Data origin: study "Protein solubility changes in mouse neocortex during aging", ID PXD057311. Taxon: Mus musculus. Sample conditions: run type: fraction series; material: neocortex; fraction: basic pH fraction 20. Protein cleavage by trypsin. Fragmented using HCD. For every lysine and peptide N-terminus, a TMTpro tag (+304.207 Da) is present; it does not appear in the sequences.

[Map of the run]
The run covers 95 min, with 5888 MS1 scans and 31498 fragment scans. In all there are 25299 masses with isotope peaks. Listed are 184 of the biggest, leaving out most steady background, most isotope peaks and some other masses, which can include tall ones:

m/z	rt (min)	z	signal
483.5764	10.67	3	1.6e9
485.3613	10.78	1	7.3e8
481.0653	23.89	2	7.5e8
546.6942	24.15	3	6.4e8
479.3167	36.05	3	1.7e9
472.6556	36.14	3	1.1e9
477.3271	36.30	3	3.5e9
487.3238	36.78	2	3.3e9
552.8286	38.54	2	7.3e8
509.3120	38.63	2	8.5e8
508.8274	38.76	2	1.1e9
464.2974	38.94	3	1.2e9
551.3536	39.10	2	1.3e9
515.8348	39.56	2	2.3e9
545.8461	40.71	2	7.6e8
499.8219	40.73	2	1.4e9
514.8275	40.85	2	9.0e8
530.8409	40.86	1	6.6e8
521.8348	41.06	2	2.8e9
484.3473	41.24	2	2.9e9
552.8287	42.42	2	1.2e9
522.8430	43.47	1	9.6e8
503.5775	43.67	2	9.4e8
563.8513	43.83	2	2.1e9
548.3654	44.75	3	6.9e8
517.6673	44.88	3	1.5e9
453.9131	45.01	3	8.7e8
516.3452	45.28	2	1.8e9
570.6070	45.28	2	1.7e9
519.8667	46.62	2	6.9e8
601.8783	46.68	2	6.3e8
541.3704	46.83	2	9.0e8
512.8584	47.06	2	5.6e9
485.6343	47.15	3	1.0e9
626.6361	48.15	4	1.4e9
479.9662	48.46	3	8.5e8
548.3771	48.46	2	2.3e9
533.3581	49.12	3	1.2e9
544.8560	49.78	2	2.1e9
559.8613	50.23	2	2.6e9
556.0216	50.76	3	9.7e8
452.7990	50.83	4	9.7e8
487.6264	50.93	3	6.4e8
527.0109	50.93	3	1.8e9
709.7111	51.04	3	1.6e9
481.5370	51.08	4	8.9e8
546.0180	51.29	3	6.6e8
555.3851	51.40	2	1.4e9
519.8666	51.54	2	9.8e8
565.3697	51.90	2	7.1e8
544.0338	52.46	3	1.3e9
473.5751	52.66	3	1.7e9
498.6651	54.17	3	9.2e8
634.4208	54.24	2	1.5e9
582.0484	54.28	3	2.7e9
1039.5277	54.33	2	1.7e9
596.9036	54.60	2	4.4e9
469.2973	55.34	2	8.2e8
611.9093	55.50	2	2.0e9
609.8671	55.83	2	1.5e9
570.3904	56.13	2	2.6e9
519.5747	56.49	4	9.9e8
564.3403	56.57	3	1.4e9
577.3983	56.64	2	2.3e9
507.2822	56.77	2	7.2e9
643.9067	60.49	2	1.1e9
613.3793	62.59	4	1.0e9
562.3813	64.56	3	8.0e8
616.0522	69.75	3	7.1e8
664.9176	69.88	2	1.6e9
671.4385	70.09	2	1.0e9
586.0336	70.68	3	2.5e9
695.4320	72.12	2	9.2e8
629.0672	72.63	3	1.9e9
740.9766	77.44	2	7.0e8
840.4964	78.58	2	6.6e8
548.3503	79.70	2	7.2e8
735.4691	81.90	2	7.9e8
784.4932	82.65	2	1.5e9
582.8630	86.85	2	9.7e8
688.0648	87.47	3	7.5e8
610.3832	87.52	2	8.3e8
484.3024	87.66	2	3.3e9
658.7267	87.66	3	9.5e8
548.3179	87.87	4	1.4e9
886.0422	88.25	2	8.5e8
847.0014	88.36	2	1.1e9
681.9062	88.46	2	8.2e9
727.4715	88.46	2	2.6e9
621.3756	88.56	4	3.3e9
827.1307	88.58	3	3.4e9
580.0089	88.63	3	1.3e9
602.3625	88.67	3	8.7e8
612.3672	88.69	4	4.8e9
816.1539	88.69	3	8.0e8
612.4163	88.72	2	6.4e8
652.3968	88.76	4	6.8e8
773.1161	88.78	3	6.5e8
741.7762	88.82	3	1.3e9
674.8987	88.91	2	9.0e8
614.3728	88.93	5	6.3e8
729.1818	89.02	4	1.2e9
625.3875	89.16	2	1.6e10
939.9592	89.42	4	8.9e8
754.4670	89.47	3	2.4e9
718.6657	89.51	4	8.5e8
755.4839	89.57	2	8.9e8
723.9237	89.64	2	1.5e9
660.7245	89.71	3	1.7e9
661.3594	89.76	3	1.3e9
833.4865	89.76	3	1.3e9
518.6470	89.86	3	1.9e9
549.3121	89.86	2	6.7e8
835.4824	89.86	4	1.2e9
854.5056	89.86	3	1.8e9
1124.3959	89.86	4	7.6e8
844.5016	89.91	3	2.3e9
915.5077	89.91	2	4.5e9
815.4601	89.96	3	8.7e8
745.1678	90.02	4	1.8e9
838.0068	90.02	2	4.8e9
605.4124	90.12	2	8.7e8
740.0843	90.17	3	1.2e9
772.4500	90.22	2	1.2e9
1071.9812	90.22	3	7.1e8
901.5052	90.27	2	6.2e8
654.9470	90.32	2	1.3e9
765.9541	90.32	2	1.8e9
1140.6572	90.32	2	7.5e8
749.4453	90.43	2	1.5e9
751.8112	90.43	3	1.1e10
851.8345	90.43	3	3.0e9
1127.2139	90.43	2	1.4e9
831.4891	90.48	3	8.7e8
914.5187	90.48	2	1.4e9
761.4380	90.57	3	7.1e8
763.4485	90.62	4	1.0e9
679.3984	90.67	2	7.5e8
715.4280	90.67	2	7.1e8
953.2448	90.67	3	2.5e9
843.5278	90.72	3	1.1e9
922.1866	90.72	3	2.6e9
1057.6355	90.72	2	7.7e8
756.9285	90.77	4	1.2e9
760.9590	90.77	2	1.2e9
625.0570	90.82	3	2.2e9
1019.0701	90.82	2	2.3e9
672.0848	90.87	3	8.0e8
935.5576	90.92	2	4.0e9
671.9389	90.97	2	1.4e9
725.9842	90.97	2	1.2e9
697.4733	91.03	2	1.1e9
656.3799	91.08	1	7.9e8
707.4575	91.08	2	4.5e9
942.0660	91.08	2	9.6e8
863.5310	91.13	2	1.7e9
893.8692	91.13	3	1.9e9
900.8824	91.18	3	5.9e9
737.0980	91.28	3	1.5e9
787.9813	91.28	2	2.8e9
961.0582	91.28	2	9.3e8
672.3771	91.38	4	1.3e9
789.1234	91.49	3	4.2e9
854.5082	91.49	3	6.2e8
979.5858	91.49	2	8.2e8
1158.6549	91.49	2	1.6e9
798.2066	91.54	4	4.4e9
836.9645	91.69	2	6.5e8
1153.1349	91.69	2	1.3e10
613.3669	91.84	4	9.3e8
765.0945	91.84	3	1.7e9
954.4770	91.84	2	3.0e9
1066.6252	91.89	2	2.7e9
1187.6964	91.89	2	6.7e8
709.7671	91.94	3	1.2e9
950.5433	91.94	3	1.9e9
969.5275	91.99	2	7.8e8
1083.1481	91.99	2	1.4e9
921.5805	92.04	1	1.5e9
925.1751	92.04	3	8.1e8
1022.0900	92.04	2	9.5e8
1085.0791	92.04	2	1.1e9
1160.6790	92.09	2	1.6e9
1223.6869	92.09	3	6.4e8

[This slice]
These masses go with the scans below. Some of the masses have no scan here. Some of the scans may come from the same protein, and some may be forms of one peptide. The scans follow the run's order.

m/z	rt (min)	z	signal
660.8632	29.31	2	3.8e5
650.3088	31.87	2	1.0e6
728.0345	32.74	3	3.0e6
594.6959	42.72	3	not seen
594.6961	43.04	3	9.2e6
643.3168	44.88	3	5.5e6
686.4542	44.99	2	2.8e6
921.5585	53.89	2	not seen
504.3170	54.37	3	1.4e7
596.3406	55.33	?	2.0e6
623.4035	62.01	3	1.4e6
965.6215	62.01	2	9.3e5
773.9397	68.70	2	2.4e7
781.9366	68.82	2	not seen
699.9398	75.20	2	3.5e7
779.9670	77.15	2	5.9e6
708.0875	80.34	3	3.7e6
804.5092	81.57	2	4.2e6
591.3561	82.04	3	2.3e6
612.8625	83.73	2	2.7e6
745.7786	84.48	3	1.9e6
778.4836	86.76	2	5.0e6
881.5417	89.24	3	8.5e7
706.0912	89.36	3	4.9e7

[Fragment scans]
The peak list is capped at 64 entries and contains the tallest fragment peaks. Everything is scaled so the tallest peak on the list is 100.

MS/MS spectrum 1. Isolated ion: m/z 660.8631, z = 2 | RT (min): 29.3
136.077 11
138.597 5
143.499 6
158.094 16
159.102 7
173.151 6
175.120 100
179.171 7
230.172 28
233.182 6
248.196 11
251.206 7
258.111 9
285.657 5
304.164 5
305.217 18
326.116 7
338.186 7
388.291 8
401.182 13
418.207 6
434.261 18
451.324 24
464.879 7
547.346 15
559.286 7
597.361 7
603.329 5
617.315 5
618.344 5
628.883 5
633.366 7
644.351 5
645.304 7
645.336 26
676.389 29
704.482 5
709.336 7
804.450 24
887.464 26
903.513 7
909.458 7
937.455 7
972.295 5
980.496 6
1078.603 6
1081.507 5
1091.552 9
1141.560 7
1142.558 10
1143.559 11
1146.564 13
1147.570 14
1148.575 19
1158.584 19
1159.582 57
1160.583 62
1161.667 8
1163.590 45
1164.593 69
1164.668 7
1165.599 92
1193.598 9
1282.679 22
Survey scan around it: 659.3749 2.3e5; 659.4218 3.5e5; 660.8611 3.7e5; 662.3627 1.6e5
Hits:
  EIEQVNER, probability 0.99
Marked peaks:
m/z 158.094: y1-17
m/z 175.120: y1
m/z 304.164: y2
m/z 305.217: whole tag
m/z 401.182: y3-17
m/z 418.207: y3
m/z 434.261: b1
m/z 547.346: b2
m/z 645.336: y5
m/z 676.389: b3
m/z 804.450: b4
m/z 887.464: y7
m/z 903.513: b5

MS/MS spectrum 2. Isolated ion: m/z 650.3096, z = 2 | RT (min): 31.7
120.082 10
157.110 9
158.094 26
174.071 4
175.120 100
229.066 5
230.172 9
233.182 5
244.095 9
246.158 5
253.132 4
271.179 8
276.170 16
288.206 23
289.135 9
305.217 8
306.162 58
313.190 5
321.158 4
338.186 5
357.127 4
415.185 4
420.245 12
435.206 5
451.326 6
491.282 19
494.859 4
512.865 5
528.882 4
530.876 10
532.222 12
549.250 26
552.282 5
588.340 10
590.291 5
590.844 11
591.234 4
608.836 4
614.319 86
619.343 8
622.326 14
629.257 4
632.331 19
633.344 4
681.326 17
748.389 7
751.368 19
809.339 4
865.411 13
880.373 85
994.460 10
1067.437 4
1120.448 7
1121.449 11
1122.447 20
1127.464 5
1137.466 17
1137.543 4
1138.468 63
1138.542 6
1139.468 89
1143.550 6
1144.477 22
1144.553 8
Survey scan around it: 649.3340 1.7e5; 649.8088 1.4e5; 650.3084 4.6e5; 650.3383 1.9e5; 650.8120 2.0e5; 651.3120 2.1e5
Hits:
  DAMENEMR, probability 0.99
Marked peaks:
m/z 157.110: y1-18
m/z 158.094: y1-17
m/z 175.120: y1
m/z 244.095: internal EN
m/z 289.135: y2-17
m/z 305.217: whole tag
m/z 306.162: y2
m/z 420.245: b1
m/z 435.206: y3
m/z 491.282: b2
m/z 532.222: y4-17
m/z 549.250: y4
m/z 622.326: b3
m/z 751.368: b4
m/z 809.339: y6
m/z 865.411: b5
m/z 880.373: y7
m/z 994.460: b6

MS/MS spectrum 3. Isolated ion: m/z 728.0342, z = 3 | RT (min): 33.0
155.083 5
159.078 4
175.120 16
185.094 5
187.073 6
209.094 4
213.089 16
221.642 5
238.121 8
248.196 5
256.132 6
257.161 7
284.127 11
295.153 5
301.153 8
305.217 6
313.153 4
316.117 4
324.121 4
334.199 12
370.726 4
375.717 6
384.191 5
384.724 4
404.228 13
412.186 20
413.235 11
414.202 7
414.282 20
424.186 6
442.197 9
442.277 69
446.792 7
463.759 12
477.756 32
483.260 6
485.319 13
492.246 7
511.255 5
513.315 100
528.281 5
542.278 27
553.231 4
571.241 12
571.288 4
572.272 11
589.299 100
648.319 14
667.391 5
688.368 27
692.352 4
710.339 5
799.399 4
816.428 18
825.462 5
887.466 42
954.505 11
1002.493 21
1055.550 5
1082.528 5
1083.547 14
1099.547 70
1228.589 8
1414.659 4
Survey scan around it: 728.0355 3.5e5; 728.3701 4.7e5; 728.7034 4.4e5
Hits:
  HAPGTGEEPDAQVPTSER, probability 0.99
Marked peaks:
m/z 155.083: internal PG
m/z 159.078: internal GT
m/z 175.120: y1
m/z 185.094: internal PD-28
m/z 187.073: internal GE
m/z 213.089: internal PD
m/z 221.642: b1^2+
m/z 238.121: internal PGT-18
m/z 256.132: internal PGT
m/z 257.161: b2^2+
m/z 284.127: internal PDA
m/z 295.153: y5^2+
m/z 305.217: whole tag
m/z 313.153: internal PGTG
m/z 316.117: internal GEE
m/z 334.199: b4^2+
m/z 375.717: b5-18^2+
m/z 384.724: b5^2+
m/z 404.228: b6-18^2+
m/z 412.186: internal PDAQ
m/z 413.235: b6^2+
m/z 414.202: internal DAQV
m/z 414.282: a1
m/z 442.197: internal PGTGE
m/z 442.277: b1
m/z 477.756: b7^2+
m/z 485.319: a2
m/z 492.246: y4
m/z 511.255: internal PDAQV
m/z 513.315: b2
m/z 542.278: b8^2+
m/z 571.241: internal PGTGEE
m/z 571.288: y5-18
m/z 572.272: y5-17
m/z 589.299: y5
m/z 648.319: b10^2+
m/z 667.391: b4
m/z 688.368: y6
m/z 799.399: y7-17
m/z 816.428: y7
m/z 825.462: b6
m/z 887.466: y8
m/z 954.505: b7
m/z 1002.493: y9
m/z 1055.550: a8
m/z 1082.528: y10-17
m/z 1083.547: b8
m/z 1099.547: y10
m/z 1228.589: y11
m/z 1414.659: y13

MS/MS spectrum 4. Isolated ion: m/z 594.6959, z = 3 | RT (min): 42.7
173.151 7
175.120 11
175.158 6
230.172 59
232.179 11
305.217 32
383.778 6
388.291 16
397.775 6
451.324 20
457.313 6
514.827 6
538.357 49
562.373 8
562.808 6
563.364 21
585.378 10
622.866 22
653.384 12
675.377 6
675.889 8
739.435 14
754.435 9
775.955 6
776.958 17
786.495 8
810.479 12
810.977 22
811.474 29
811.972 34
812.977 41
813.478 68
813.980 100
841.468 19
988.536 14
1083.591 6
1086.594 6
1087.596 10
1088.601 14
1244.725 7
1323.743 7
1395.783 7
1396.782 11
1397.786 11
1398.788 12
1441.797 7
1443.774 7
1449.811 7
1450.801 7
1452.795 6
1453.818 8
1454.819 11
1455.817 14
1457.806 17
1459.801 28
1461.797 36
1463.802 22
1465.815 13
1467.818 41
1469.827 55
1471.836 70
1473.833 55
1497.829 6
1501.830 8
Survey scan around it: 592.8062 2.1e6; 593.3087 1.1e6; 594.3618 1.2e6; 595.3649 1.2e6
Hits:
  GKFSTDSK, probability 0.90
Marked peaks:
m/z 305.217: whole tag
m/z 397.775: b2^2+
m/z 451.324: y1
m/z 514.827: b4^2+
m/z 538.357: y2
m/z 622.866: b6^2+
m/z 653.384: y3
m/z 754.435: y4
m/z 841.468: y5
m/z 988.536: y6
m/z 1244.725: b6

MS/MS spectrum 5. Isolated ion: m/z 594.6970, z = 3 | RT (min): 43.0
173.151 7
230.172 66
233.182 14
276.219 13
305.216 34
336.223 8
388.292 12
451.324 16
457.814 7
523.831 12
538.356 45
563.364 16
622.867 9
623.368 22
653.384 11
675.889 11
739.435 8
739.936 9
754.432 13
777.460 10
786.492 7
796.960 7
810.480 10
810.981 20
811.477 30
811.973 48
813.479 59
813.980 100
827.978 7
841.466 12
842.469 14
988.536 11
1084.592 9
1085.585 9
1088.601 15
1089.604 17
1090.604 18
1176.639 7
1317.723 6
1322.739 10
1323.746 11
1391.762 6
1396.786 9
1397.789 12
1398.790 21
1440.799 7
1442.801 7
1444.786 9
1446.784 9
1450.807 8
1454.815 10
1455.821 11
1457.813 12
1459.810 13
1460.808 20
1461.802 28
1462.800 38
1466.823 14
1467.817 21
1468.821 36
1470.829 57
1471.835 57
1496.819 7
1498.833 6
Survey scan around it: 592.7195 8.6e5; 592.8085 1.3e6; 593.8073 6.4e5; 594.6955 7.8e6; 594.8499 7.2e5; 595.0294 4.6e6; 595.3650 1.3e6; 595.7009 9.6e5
Same precursor as scan 4 and at about the same time. Shared peaks include that scan's b6^2+, y1, y2, y3, y4, y5 and y6.
Hits:
  GKFSTDSK, probability 0.90
Marked peaks:
m/z 305.216: whole tag
m/z 451.324: y1
m/z 538.356: y2
m/z 622.867: b6^2+
m/z 653.384: y3
m/z 754.432: y4
m/z 841.466: y5
m/z 988.536: y6

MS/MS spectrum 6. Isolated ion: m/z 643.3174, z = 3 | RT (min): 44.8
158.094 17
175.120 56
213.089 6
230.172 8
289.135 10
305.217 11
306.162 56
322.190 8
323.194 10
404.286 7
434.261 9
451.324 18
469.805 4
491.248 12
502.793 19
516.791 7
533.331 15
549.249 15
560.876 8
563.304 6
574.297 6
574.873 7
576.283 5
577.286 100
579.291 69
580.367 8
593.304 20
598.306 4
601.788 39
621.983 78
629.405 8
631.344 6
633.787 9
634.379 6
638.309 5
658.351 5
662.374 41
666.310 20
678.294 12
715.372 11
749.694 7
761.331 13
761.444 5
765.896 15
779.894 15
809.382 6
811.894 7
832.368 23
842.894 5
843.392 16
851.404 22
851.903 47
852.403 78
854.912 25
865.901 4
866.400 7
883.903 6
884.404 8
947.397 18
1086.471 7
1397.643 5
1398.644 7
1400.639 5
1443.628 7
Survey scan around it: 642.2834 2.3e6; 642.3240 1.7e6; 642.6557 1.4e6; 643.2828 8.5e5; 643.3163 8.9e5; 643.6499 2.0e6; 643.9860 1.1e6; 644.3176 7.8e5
Compared with scan 2, the neutral mass is about 628.33 Da heavier. Shared peaks include that scan's y1, y2 and y4.
Hits:
  VEEVRDAM[Oxidation]ENEMR, probability 0.99
Marked peaks:
m/z 158.094: y1-17
m/z 175.120: y1
m/z 289.135: y2-17
m/z 305.217: whole tag
m/z 306.162: y2
m/z 404.286: b1
m/z 516.791: b6^2+
m/z 533.331: b2
m/z 549.249: y4
m/z 601.788: y10-64^2+
m/z 621.983: precursor-64^3+
m/z 633.787: y10^2+
m/z 634.379: a3
m/z 662.374: b3
m/z 678.294: y5
m/z 761.331: y6-64
m/z 761.444: b4
m/z 811.894: b11^2+
m/z 832.368: y7-64
m/z 947.397: y8-64

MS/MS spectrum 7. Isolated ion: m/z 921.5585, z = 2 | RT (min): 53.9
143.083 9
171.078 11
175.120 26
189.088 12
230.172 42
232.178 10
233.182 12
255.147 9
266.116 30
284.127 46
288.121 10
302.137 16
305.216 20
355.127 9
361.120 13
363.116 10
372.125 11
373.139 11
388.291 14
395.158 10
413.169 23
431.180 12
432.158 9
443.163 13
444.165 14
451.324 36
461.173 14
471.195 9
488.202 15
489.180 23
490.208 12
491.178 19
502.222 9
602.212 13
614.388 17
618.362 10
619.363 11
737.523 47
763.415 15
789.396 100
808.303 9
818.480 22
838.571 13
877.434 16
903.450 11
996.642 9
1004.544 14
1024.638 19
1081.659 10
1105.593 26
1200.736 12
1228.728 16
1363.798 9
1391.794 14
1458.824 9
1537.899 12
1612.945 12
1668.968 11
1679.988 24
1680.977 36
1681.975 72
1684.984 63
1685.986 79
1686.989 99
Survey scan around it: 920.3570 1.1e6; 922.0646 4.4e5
Hits:
  KTGEGFYK, probability 0.99
Marked peaks:
m/z 305.216: whole tag
m/z 451.324: y1
m/z 614.388: y2
m/z 737.523: b1
m/z 818.480: y4
m/z 838.571: b2
m/z 996.642: a4
m/z 1004.544: y6
m/z 1024.638: b4
m/z 1081.659: b5
m/z 1105.593: y7
m/z 1200.736: a6
m/z 1228.728: b6
m/z 1363.798: a7
m/z 1391.794: b7

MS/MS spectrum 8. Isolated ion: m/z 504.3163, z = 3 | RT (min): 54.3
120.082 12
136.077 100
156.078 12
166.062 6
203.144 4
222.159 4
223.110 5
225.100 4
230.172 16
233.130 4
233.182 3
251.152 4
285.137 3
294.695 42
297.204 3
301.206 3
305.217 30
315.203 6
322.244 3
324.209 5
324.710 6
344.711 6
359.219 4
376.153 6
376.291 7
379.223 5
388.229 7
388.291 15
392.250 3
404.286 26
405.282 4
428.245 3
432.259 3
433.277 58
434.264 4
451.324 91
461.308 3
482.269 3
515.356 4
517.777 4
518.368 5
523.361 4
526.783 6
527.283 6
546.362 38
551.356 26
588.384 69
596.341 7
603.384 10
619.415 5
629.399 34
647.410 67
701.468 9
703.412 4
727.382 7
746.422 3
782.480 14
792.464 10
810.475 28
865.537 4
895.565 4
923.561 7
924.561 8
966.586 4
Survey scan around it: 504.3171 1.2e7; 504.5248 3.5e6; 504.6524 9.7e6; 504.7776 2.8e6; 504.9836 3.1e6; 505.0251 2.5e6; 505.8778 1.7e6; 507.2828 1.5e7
Hits:
  QLTYIHK, probability 0.99
Marked peaks:
m/z 136.077: imm. Y
m/z 251.152: internal IH
m/z 294.695: y2^2+
m/z 305.217: whole tag
m/z 405.282: a1
m/z 433.277: b1
m/z 451.324: y1
m/z 518.368: a2
m/z 546.362: b2
m/z 588.384: y2
m/z 619.415: a3
m/z 629.399: b3-18
m/z 647.410: b3
m/z 701.468: y3
m/z 782.480: a4
m/z 792.464: b4-18
m/z 810.475: b4
m/z 895.565: a5
m/z 923.561: b5

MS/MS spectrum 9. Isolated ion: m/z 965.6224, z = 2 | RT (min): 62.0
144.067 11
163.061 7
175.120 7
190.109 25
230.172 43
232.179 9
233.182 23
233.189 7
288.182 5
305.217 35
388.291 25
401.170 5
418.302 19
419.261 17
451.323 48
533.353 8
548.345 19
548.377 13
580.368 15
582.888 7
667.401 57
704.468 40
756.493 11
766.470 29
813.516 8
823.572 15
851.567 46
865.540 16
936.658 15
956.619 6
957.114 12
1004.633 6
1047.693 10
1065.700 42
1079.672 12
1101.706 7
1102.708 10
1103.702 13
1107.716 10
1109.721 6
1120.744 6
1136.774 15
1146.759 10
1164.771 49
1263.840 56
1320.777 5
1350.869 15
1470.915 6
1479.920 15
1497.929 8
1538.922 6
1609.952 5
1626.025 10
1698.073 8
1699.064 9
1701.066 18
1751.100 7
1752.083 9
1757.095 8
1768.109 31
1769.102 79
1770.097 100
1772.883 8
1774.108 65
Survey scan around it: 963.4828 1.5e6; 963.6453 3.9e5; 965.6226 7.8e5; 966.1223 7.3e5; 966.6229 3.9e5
Hits:
  NKITVVSEK, probability 0.99
Marked peaks:
m/z 305.217: whole tag
m/z 419.261: b1
m/z 451.323: y1
m/z 533.353: b4^2+
m/z 580.368: y2
m/z 582.888: b5^2+
m/z 667.401: y3
m/z 756.493: y8^2+
m/z 766.470: y4
m/z 823.572: a2
m/z 851.567: b2
m/z 865.540: y5
m/z 936.658: a3
m/z 956.619: precursor-18^2+
m/z 957.114: precursor-17^2+
m/z 1047.693: b4-18
m/z 1065.700: b4
m/z 1079.672: y7
m/z 1136.774: a5
m/z 1146.759: b5-18
m/z 1164.771: b5
m/z 1263.840: b6
m/z 1350.869: b7
m/z 1479.920: b8

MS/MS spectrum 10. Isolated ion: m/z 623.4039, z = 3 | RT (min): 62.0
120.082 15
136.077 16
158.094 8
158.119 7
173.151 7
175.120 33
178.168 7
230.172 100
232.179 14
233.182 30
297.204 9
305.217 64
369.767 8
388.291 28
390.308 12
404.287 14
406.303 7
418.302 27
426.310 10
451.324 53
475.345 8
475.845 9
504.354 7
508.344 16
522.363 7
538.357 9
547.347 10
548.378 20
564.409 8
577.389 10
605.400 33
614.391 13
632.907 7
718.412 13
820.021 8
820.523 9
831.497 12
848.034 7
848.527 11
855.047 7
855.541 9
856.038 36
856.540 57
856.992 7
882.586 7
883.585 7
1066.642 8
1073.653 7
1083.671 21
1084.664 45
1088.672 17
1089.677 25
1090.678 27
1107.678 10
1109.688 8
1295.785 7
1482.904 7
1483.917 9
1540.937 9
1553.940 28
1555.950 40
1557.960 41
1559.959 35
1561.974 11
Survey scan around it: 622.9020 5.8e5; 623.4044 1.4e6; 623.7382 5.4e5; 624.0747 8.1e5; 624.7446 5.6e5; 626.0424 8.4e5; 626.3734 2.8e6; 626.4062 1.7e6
Hits:
  IEGNLKGPK, probability 0.99
Marked peaks:
m/z 305.217: whole tag
m/z 390.308: a1
m/z 418.302: b1
m/z 451.324: y1
m/z 547.347: b2
m/z 548.378: y2
m/z 605.400: y3
m/z 718.412: b4
m/z 831.497: b5

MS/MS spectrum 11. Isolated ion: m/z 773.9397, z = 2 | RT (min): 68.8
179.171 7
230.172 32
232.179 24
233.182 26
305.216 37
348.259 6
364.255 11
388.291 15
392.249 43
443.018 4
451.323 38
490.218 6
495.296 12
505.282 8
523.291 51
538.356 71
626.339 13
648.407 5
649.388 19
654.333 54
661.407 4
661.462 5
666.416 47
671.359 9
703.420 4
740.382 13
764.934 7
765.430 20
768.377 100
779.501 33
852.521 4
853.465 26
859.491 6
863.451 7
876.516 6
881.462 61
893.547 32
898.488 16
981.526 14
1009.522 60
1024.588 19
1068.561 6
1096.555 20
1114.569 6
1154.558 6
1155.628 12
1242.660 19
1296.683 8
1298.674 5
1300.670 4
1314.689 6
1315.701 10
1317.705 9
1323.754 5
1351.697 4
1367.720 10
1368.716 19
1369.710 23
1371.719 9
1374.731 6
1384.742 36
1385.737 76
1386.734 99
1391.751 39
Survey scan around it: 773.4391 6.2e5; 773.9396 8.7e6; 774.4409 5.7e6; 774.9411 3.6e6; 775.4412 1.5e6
Hits:
  SMMNLQSK, probability 0.99
Marked peaks:
m/z 305.216: whole tag
m/z 364.255: a1
m/z 392.249: b1
m/z 451.323: y1
m/z 490.218: internal MMNL
m/z 495.296: a2
m/z 505.282: b2-18
m/z 523.291: b2
m/z 538.356: y2
m/z 626.339: a3
m/z 648.407: y3-18
m/z 649.388: y3-17
m/z 654.333: b3
m/z 666.416: y3
m/z 740.382: a4
m/z 764.934: precursor-18^2+
m/z 765.430: precursor-17^2+
m/z 768.377: b4
m/z 779.501: y4
m/z 853.465: a5
m/z 863.451: b5-18
m/z 876.516: y5-17
m/z 881.462: b5
m/z 893.547: y5
m/z 981.526: a6
m/z 1009.522: b6
m/z 1024.588: y6
m/z 1068.561: a7
m/z 1096.555: b7
m/z 1155.628: y7

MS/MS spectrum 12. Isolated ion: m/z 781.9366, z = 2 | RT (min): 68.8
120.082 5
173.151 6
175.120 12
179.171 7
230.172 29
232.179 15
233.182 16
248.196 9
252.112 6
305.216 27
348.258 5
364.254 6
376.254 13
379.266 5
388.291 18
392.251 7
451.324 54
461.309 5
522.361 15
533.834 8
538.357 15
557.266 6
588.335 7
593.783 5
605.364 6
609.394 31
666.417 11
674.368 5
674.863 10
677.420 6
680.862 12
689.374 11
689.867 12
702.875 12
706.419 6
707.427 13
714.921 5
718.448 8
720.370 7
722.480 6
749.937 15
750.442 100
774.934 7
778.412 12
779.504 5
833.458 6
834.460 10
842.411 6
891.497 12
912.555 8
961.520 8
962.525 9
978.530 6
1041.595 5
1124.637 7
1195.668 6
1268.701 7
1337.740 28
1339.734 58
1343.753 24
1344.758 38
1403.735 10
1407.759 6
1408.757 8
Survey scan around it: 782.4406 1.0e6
Compared with scan 11, this peptide measures about 15.99 Da heavier. Recurring here: that scan's b1, y1, y2, y3 and y4.
Hits:
  SMM[Oxidation]NLQSK, probability 0.55
  SM[Oxidation]MNLQSK, probability 0.35
The fragments leave the site open.
Marked peaks, taking the likeliest candidate:
m/z 305.216: whole tag
m/z 364.254: a1
m/z 392.251: b1
m/z 451.324: y1
m/z 538.357: y2
m/z 666.417: y3
m/z 720.370: b4-64
m/z 749.937: precursor-64^2+
m/z 779.504: y4
m/z 833.458: b5-64
m/z 961.520: b6-64
m/z 962.525: b6-64 isotope

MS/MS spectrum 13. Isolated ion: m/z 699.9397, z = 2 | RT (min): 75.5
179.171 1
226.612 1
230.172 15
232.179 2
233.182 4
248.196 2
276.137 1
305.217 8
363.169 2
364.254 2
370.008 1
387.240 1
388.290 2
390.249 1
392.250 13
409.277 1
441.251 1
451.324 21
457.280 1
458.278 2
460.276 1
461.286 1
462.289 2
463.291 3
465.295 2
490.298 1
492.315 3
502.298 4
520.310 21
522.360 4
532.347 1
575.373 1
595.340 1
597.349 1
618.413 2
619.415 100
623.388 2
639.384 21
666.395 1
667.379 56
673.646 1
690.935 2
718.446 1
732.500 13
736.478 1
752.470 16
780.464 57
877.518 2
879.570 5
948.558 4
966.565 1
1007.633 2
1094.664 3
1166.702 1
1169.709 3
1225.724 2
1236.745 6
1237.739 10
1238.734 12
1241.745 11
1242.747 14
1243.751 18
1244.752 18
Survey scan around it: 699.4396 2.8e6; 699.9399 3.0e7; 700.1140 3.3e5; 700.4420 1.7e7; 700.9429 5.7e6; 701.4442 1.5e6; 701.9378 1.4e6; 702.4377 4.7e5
Hits:
  SQFLPAK, probability 0.99
Marked peaks:
m/z 276.137: internal QF
m/z 305.217: whole tag
m/z 364.254: a1
m/z 392.250: b1
m/z 451.324: y1
m/z 492.315: a2
m/z 502.298: b2-18
m/z 520.310: b2
m/z 522.360: y2
m/z 619.415: y3
m/z 639.384: a3
m/z 667.379: b3
m/z 690.935: precursor-18^2+
m/z 732.500: y4
m/z 752.470: a4
m/z 780.464: b4
m/z 877.518: b5
m/z 879.570: y5
m/z 948.558: b6
m/z 1007.633: y6

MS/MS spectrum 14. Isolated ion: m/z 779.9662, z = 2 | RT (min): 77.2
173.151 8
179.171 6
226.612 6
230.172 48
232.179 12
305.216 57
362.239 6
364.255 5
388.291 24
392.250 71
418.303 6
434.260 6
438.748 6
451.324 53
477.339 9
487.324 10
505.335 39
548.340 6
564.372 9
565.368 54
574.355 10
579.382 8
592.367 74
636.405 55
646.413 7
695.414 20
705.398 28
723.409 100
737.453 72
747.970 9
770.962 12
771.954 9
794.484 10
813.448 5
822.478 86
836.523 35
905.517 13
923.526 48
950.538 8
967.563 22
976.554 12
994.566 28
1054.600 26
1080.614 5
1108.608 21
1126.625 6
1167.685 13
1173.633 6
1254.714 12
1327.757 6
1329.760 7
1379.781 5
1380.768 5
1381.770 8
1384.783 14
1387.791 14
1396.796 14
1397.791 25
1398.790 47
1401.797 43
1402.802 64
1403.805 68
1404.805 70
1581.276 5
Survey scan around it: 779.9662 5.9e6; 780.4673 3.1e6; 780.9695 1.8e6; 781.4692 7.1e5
Hits:
  SLSMVTANK, probability 0.99
Marked peaks:
m/z 305.216: whole tag
m/z 364.255: a1
m/z 392.250: b1
m/z 451.324: y1
m/z 477.339: a2
m/z 487.324: b2-18
m/z 505.335: b2
m/z 548.340: y2-17
m/z 564.372: a3
m/z 565.368: y2
m/z 574.355: b3-18
m/z 592.367: b3
m/z 636.405: y3
m/z 695.414: a4
m/z 705.398: b4-18
m/z 723.409: b4
m/z 737.453: y4
m/z 770.962: precursor-18^2+
m/z 794.484: a5
m/z 822.478: b5
m/z 836.523: y5
m/z 905.517: b6-18
m/z 923.526: b6
m/z 950.538: y6-17
m/z 967.563: y6
m/z 976.554: b7-18
m/z 994.566: b7
m/z 1054.600: y7
m/z 1080.614: a8
m/z 1108.608: b8
m/z 1167.685: y8

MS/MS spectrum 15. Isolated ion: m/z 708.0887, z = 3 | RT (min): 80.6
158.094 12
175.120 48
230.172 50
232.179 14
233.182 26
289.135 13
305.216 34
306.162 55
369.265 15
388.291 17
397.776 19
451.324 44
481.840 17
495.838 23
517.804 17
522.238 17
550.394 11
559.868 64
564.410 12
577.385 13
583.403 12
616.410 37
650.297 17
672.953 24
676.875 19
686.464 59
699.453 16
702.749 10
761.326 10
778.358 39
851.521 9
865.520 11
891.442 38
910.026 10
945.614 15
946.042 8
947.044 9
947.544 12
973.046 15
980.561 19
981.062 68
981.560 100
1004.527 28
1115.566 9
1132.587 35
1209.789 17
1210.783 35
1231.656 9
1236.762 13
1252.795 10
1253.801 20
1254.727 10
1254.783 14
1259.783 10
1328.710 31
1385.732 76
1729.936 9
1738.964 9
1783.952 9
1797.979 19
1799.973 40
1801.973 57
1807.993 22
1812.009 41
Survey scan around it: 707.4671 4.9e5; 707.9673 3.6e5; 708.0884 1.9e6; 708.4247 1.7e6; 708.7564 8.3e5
Hits:
  KGPVQLIQQSEMR, probability 0.99
Marked peaks:
m/z 158.094: y1-17
m/z 175.120: y1
m/z 289.135: y2-17
m/z 305.216: whole tag
m/z 306.162: y2
m/z 369.265: b1^2+
m/z 397.776: b2^2+
m/z 495.838: b4^2+
m/z 522.238: y4
m/z 559.868: b5^2+
m/z 616.410: b6^2+
m/z 650.297: y5
m/z 672.953: b7^2+
m/z 761.326: y6-17
m/z 778.358: y6
m/z 891.442: y7
m/z 1004.527: y8
m/z 1115.566: y9-17
m/z 1132.587: y9
m/z 1231.656: y10
m/z 1328.710: y11
m/z 1385.732: y12

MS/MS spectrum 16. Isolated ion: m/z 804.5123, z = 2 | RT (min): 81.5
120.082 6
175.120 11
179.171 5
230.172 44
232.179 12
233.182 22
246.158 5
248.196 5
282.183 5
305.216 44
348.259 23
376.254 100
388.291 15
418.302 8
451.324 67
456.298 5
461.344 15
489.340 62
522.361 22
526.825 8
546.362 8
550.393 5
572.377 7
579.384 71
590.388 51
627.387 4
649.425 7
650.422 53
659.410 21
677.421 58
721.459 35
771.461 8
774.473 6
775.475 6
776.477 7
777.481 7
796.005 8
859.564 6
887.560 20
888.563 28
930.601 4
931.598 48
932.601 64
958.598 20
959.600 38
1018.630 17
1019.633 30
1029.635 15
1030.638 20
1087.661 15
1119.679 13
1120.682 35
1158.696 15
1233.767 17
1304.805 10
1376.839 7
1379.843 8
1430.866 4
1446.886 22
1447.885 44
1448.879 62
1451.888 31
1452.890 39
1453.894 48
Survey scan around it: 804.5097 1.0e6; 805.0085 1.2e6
Hits:
  AITSPLAAGAK, probability 0.99
Marked peaks:
m/z 282.183: internal PLA
m/z 305.216: whole tag
m/z 348.259: a1
m/z 376.254: b1
m/z 451.324: y1
m/z 461.344: a2
m/z 489.340: b2
m/z 522.361: y2
m/z 572.377: b3-18
m/z 579.384: y3
m/z 590.388: b3
m/z 649.425: a4
m/z 650.422: y4
m/z 659.410: b4-18
m/z 677.421: b4
m/z 721.459: y5
m/z 774.473: b5
m/z 775.475: b5 isotope
m/z 859.564: a6
m/z 887.560: b6
m/z 930.601: a7
m/z 931.598: y7
m/z 958.598: b7
m/z 1018.630: y8
m/z 1029.635: b8
m/z 1119.679: y9

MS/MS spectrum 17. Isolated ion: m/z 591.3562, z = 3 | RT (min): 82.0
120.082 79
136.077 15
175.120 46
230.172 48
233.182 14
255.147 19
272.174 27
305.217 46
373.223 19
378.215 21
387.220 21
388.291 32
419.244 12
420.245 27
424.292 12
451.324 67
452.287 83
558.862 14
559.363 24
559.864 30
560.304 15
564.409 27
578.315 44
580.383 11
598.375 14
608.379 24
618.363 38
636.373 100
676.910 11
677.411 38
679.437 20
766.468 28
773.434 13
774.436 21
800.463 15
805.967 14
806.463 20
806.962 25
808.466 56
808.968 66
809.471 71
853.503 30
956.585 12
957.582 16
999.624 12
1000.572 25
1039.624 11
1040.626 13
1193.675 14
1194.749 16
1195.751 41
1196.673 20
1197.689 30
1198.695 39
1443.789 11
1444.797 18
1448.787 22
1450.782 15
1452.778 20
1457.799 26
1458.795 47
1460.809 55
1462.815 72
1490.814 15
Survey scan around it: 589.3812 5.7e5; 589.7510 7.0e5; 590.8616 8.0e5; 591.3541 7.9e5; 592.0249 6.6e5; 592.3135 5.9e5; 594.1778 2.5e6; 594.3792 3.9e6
Hits:
  DGTPVFKFPR, probability 0.99
Marked peaks:
m/z 120.082: imm. F
m/z 175.120: y1
m/z 255.147: y2-17
m/z 272.174: y2
m/z 305.217: whole tag
m/z 419.244: y3
m/z 420.245: b1
m/z 560.304: b3-18
m/z 578.315: b3
m/z 676.910: y9^2+
m/z 677.411: b7^2+
m/z 774.436: b5
m/z 1194.749: y7

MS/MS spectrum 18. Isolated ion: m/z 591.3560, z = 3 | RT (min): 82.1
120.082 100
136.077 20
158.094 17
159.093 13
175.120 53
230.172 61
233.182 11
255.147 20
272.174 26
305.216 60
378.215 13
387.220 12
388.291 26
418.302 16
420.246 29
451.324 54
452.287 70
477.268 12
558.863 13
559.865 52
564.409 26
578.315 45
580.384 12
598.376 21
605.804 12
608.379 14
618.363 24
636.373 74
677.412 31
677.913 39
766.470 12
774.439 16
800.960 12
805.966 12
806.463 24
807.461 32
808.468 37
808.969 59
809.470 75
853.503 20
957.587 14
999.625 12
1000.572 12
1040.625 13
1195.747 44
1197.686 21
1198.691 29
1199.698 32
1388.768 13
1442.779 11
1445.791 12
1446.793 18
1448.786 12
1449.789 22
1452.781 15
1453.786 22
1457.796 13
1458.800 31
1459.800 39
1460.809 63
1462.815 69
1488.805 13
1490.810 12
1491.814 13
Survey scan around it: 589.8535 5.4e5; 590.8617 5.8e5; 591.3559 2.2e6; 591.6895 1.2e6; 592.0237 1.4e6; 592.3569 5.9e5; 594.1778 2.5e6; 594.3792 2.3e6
The same precursor as scan 17 and at about the same time. The peaks in common include scan 17's b1, b3, b5, b7^2+, y1 and y2.
Hits:
  DGTPVFKFPR, probability 0.99
Marked peaks:
m/z 120.082: imm. F
m/z 158.094: y1-17
m/z 175.120: y1
m/z 255.147: y2-17
m/z 272.174: y2
m/z 305.216: whole tag
m/z 420.246: b1
m/z 477.268: b2
m/z 578.315: b3
m/z 677.412: b7^2+
m/z 677.913: b7^2+ isotope
m/z 774.439: b5

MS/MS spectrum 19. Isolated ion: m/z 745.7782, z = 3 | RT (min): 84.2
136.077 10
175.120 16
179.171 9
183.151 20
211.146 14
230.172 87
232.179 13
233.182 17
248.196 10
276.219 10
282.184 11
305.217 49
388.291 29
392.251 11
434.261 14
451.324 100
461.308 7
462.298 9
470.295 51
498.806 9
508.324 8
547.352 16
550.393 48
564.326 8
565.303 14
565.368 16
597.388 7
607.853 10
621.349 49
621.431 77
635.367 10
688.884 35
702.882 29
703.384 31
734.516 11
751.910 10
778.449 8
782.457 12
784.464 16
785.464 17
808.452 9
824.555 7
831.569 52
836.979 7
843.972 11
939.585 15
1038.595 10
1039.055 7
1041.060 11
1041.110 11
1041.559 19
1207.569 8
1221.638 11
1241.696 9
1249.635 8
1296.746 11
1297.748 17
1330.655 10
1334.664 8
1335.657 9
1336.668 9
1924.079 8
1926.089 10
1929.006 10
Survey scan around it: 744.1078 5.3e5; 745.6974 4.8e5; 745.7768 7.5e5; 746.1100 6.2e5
Hits:
  SKDGMNYPIAVK, probability 0.99
Marked peaks:
m/z 136.077: imm. Y
m/z 183.151: internal PI-28
m/z 211.146: internal PI
m/z 282.184: internal PIA
m/z 305.217: whole tag
m/z 392.251: b1
m/z 451.324: y1
m/z 470.295: b3^2+
m/z 498.806: b4^2+
m/z 550.393: y2
m/z 564.326: b5^2+
m/z 621.349: b6^2+
m/z 621.431: y3
m/z 702.882: b7^2+
m/z 703.384: b7^2+ isotope
m/z 734.516: y4
m/z 824.555: b2
m/z 831.569: y5
m/z 939.585: b3
m/z 1241.696: b6
m/z 1296.746: y9
m/z 1297.748: y9 isotope

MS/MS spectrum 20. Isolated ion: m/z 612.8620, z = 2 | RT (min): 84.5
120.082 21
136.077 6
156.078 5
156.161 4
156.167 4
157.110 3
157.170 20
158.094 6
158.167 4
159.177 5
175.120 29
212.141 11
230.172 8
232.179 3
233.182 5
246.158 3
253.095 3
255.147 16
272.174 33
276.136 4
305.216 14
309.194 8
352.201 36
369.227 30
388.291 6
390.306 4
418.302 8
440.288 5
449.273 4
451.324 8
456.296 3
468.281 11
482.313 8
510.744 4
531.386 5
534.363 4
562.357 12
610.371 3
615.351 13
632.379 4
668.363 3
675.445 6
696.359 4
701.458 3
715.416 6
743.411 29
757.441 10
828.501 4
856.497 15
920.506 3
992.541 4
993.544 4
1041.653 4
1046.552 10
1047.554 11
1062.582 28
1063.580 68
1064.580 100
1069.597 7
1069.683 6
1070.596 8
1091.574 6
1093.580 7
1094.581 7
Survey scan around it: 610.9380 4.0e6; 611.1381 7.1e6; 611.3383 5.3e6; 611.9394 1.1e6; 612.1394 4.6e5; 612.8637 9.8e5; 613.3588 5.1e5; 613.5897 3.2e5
Hits:
  YFQLPPR, probability 0.99
Marked peaks:
m/z 120.082: imm. F
m/z 136.077: imm. Y
m/z 157.110: y1-18
m/z 158.094: y1-17
m/z 175.120: y1
m/z 255.147: y2-17
m/z 272.174: y2
m/z 305.216: whole tag
m/z 352.201: y3-17
m/z 369.227: y3
m/z 440.288: a1
m/z 468.281: b1
m/z 482.313: y4
m/z 610.371: y5
m/z 615.351: b2
m/z 715.416: a3
m/z 743.411: b3
m/z 757.441: y6
m/z 828.501: a4
m/z 856.497: b4

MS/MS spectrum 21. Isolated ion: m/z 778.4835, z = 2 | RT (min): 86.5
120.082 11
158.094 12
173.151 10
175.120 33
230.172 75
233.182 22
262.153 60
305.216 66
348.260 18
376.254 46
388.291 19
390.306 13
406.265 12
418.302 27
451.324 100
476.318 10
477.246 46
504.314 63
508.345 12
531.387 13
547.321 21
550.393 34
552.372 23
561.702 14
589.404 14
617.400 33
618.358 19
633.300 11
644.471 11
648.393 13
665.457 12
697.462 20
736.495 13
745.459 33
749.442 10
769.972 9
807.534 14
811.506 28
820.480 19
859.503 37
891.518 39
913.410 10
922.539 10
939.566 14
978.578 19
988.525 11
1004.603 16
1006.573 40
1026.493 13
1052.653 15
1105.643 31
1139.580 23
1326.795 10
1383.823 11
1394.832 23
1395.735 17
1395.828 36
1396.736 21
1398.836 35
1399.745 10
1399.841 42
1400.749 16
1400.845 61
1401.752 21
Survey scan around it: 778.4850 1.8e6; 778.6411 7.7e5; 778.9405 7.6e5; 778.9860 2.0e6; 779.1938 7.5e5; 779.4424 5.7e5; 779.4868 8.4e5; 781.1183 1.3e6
Hits:
  AQLQNFVK, probability 0.99
Marked peaks:
m/z 120.082: imm. F
m/z 305.216: whole tag
m/z 348.260: a1
m/z 376.254: b1
m/z 451.324: y1
m/z 476.318: a2
m/z 504.314: b2
m/z 550.393: y2
m/z 589.404: a3
m/z 617.400: b3
m/z 697.462: y3
m/z 745.459: b4
m/z 769.972: precursor-17^2+
m/z 811.506: y4
m/z 859.503: b5
m/z 922.539: y5-17
m/z 939.566: y5
m/z 978.578: a6
m/z 1006.573: b6
m/z 1052.653: y6
m/z 1105.643: b7

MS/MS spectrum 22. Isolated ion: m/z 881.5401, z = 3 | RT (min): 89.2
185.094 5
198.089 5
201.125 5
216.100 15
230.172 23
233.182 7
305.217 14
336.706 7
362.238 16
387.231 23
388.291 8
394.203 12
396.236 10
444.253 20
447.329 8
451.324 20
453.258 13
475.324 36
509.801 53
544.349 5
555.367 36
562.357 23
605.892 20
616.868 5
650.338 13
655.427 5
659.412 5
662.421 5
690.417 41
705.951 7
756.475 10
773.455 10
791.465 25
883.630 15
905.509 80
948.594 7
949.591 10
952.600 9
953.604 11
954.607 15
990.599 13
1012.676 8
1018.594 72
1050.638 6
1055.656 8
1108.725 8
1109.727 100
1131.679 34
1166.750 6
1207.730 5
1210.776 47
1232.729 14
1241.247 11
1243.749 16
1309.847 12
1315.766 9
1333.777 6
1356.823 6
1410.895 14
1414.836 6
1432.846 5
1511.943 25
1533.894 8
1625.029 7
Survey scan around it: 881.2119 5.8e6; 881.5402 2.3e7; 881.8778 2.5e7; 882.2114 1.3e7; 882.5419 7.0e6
Hits:
  GISQTNLITTVTPEKK, probability 0.99
Marked peaks:
m/z 198.089: internal SQ-18
m/z 201.125: internal IS
m/z 216.100: internal SQ
m/z 305.217: whole tag
m/z 362.238: b1
m/z 447.329: a2
m/z 451.324: y1
m/z 475.324: b2
m/z 544.349: b3-18
m/z 555.367: y4^2+
m/z 562.357: b3
m/z 605.892: y5^2+
m/z 655.427: y6^2+
m/z 659.412: internal PEK
m/z 662.421: a4
m/z 690.417: b4
m/z 705.951: y7^2+
m/z 756.475: y8^2+
m/z 773.455: b5-18
m/z 791.465: b5
m/z 883.630: y2
m/z 905.509: b6
m/z 990.599: a7
m/z 1012.676: y3
m/z 1018.594: b7
m/z 1109.727: y4
m/z 1131.679: b8
m/z 1210.776: y5
m/z 1232.729: b9
m/z 1309.847: y6
m/z 1315.766: b10-18
m/z 1333.777: b10
m/z 1410.895: y7
m/z 1414.836: b11-18
m/z 1432.846: b11
m/z 1511.943: y8
m/z 1533.894: b12
m/z 1625.029: y9

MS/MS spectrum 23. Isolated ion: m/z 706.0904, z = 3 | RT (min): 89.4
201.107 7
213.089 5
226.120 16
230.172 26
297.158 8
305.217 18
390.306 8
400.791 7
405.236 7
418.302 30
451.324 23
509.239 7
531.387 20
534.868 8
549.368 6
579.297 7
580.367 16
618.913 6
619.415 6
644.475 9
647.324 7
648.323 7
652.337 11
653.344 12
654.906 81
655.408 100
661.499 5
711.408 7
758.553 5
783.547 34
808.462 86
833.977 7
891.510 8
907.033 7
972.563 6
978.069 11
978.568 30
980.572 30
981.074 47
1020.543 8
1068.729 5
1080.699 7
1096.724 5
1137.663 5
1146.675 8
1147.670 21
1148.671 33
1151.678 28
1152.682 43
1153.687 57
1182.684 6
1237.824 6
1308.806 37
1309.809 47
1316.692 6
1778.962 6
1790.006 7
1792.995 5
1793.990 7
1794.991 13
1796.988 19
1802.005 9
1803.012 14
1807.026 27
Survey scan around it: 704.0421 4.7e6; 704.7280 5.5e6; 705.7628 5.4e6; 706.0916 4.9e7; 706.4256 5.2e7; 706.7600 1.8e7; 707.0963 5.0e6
Hits:
  LILRPQAPDPMEK, probability 0.99
Marked peaks:
m/z 297.158: internal PQA
m/z 305.217: whole tag
m/z 390.306: a1
m/z 400.791: b4^2+
m/z 418.302: b1
m/z 451.324: y1
m/z 509.239: internal PQAPD
m/z 531.387: b2
m/z 580.367: y2
m/z 644.475: b3
m/z 654.906: b9^2+
m/z 655.408: b9^2+ isotope
m/z 711.408: y3
m/z 783.547: b4-17
m/z 808.462: y4
m/z 1020.543: y6
m/z 1068.729: a7
m/z 1096.724: b7
m/z 1308.806: b9
m/z 1309.809: b9 isotope
m/z 1316.692: y9

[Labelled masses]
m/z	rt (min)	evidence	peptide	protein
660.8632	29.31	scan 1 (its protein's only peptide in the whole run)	EIEQVNER	Tfpt (rests on one peptide)
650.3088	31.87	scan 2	DAMENEMR	Immt
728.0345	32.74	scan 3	HAPGTGEEPDAQVPTSER	Islr2
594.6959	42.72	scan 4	GKFSTDSK	Zc2hc1a
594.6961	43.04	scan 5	GKFSTDSK	Zc2hc1a
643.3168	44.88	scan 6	VEEVRDAM[Oxidation]ENEMR	Immt
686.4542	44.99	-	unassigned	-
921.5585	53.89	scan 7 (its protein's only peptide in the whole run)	KTGEGFYK	Hadh (rests on one peptide)
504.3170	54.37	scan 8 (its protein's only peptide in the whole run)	QLTYIHK	Crot (rests on one peptide)
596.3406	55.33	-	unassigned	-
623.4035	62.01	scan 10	IEGNLKGPK	Ahnak
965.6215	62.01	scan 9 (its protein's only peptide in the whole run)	NKITVVSEK	Rpl22l1 (rests on one peptide)
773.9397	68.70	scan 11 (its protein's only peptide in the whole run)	SMMNLQSK	Top1 (rests on one peptide)
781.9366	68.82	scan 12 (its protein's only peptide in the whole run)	SMM[Oxidation]NLQSK (site uncertain)	Top1 (rests on one peptide)
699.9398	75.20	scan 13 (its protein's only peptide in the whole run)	SQFLPAK	Thumpd1 (rests on one peptide)
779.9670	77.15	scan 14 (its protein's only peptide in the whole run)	SLSMVTANK	Hid1 (rests on one peptide)
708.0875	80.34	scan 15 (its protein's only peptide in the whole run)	KGPVQLIQQSEMR	Kctd16 (rests on one peptide)
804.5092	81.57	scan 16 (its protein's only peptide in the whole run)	AITSPLAAGAK	Hmgxb4 (rests on one peptide)
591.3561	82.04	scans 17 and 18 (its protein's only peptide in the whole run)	DGTPVFKFPR	Aldh1l2 (rests on one peptide)
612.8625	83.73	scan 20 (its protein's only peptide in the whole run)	YFQLPPR	Shank1 (rests on one peptide)
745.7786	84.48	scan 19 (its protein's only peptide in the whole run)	SKDGMNYPIAVK	L2hgdh (rests on one peptide)
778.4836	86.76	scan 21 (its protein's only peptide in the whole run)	AQLQNFVK	Acap2 (rests on one peptide)
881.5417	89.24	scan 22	GISQTNLITTVTPEKK	Epb41l3
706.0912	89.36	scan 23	LILRPQAPDPMEK	Islr2

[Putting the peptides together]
- Scans 2 and 6: 2 peptides of MICOS complex subunit Mic60 (Immt, Q8CAQ8). These scans cover residues 467-479 of its 757 residues.
- Scans 3 and 23: 2 peptides of Immunoglobulin superfamily containing leucine-rich repeat protein 2 (Islr2, Q5RKR3). These scans cover residues 381-398 and 627-639 of its 745 residues.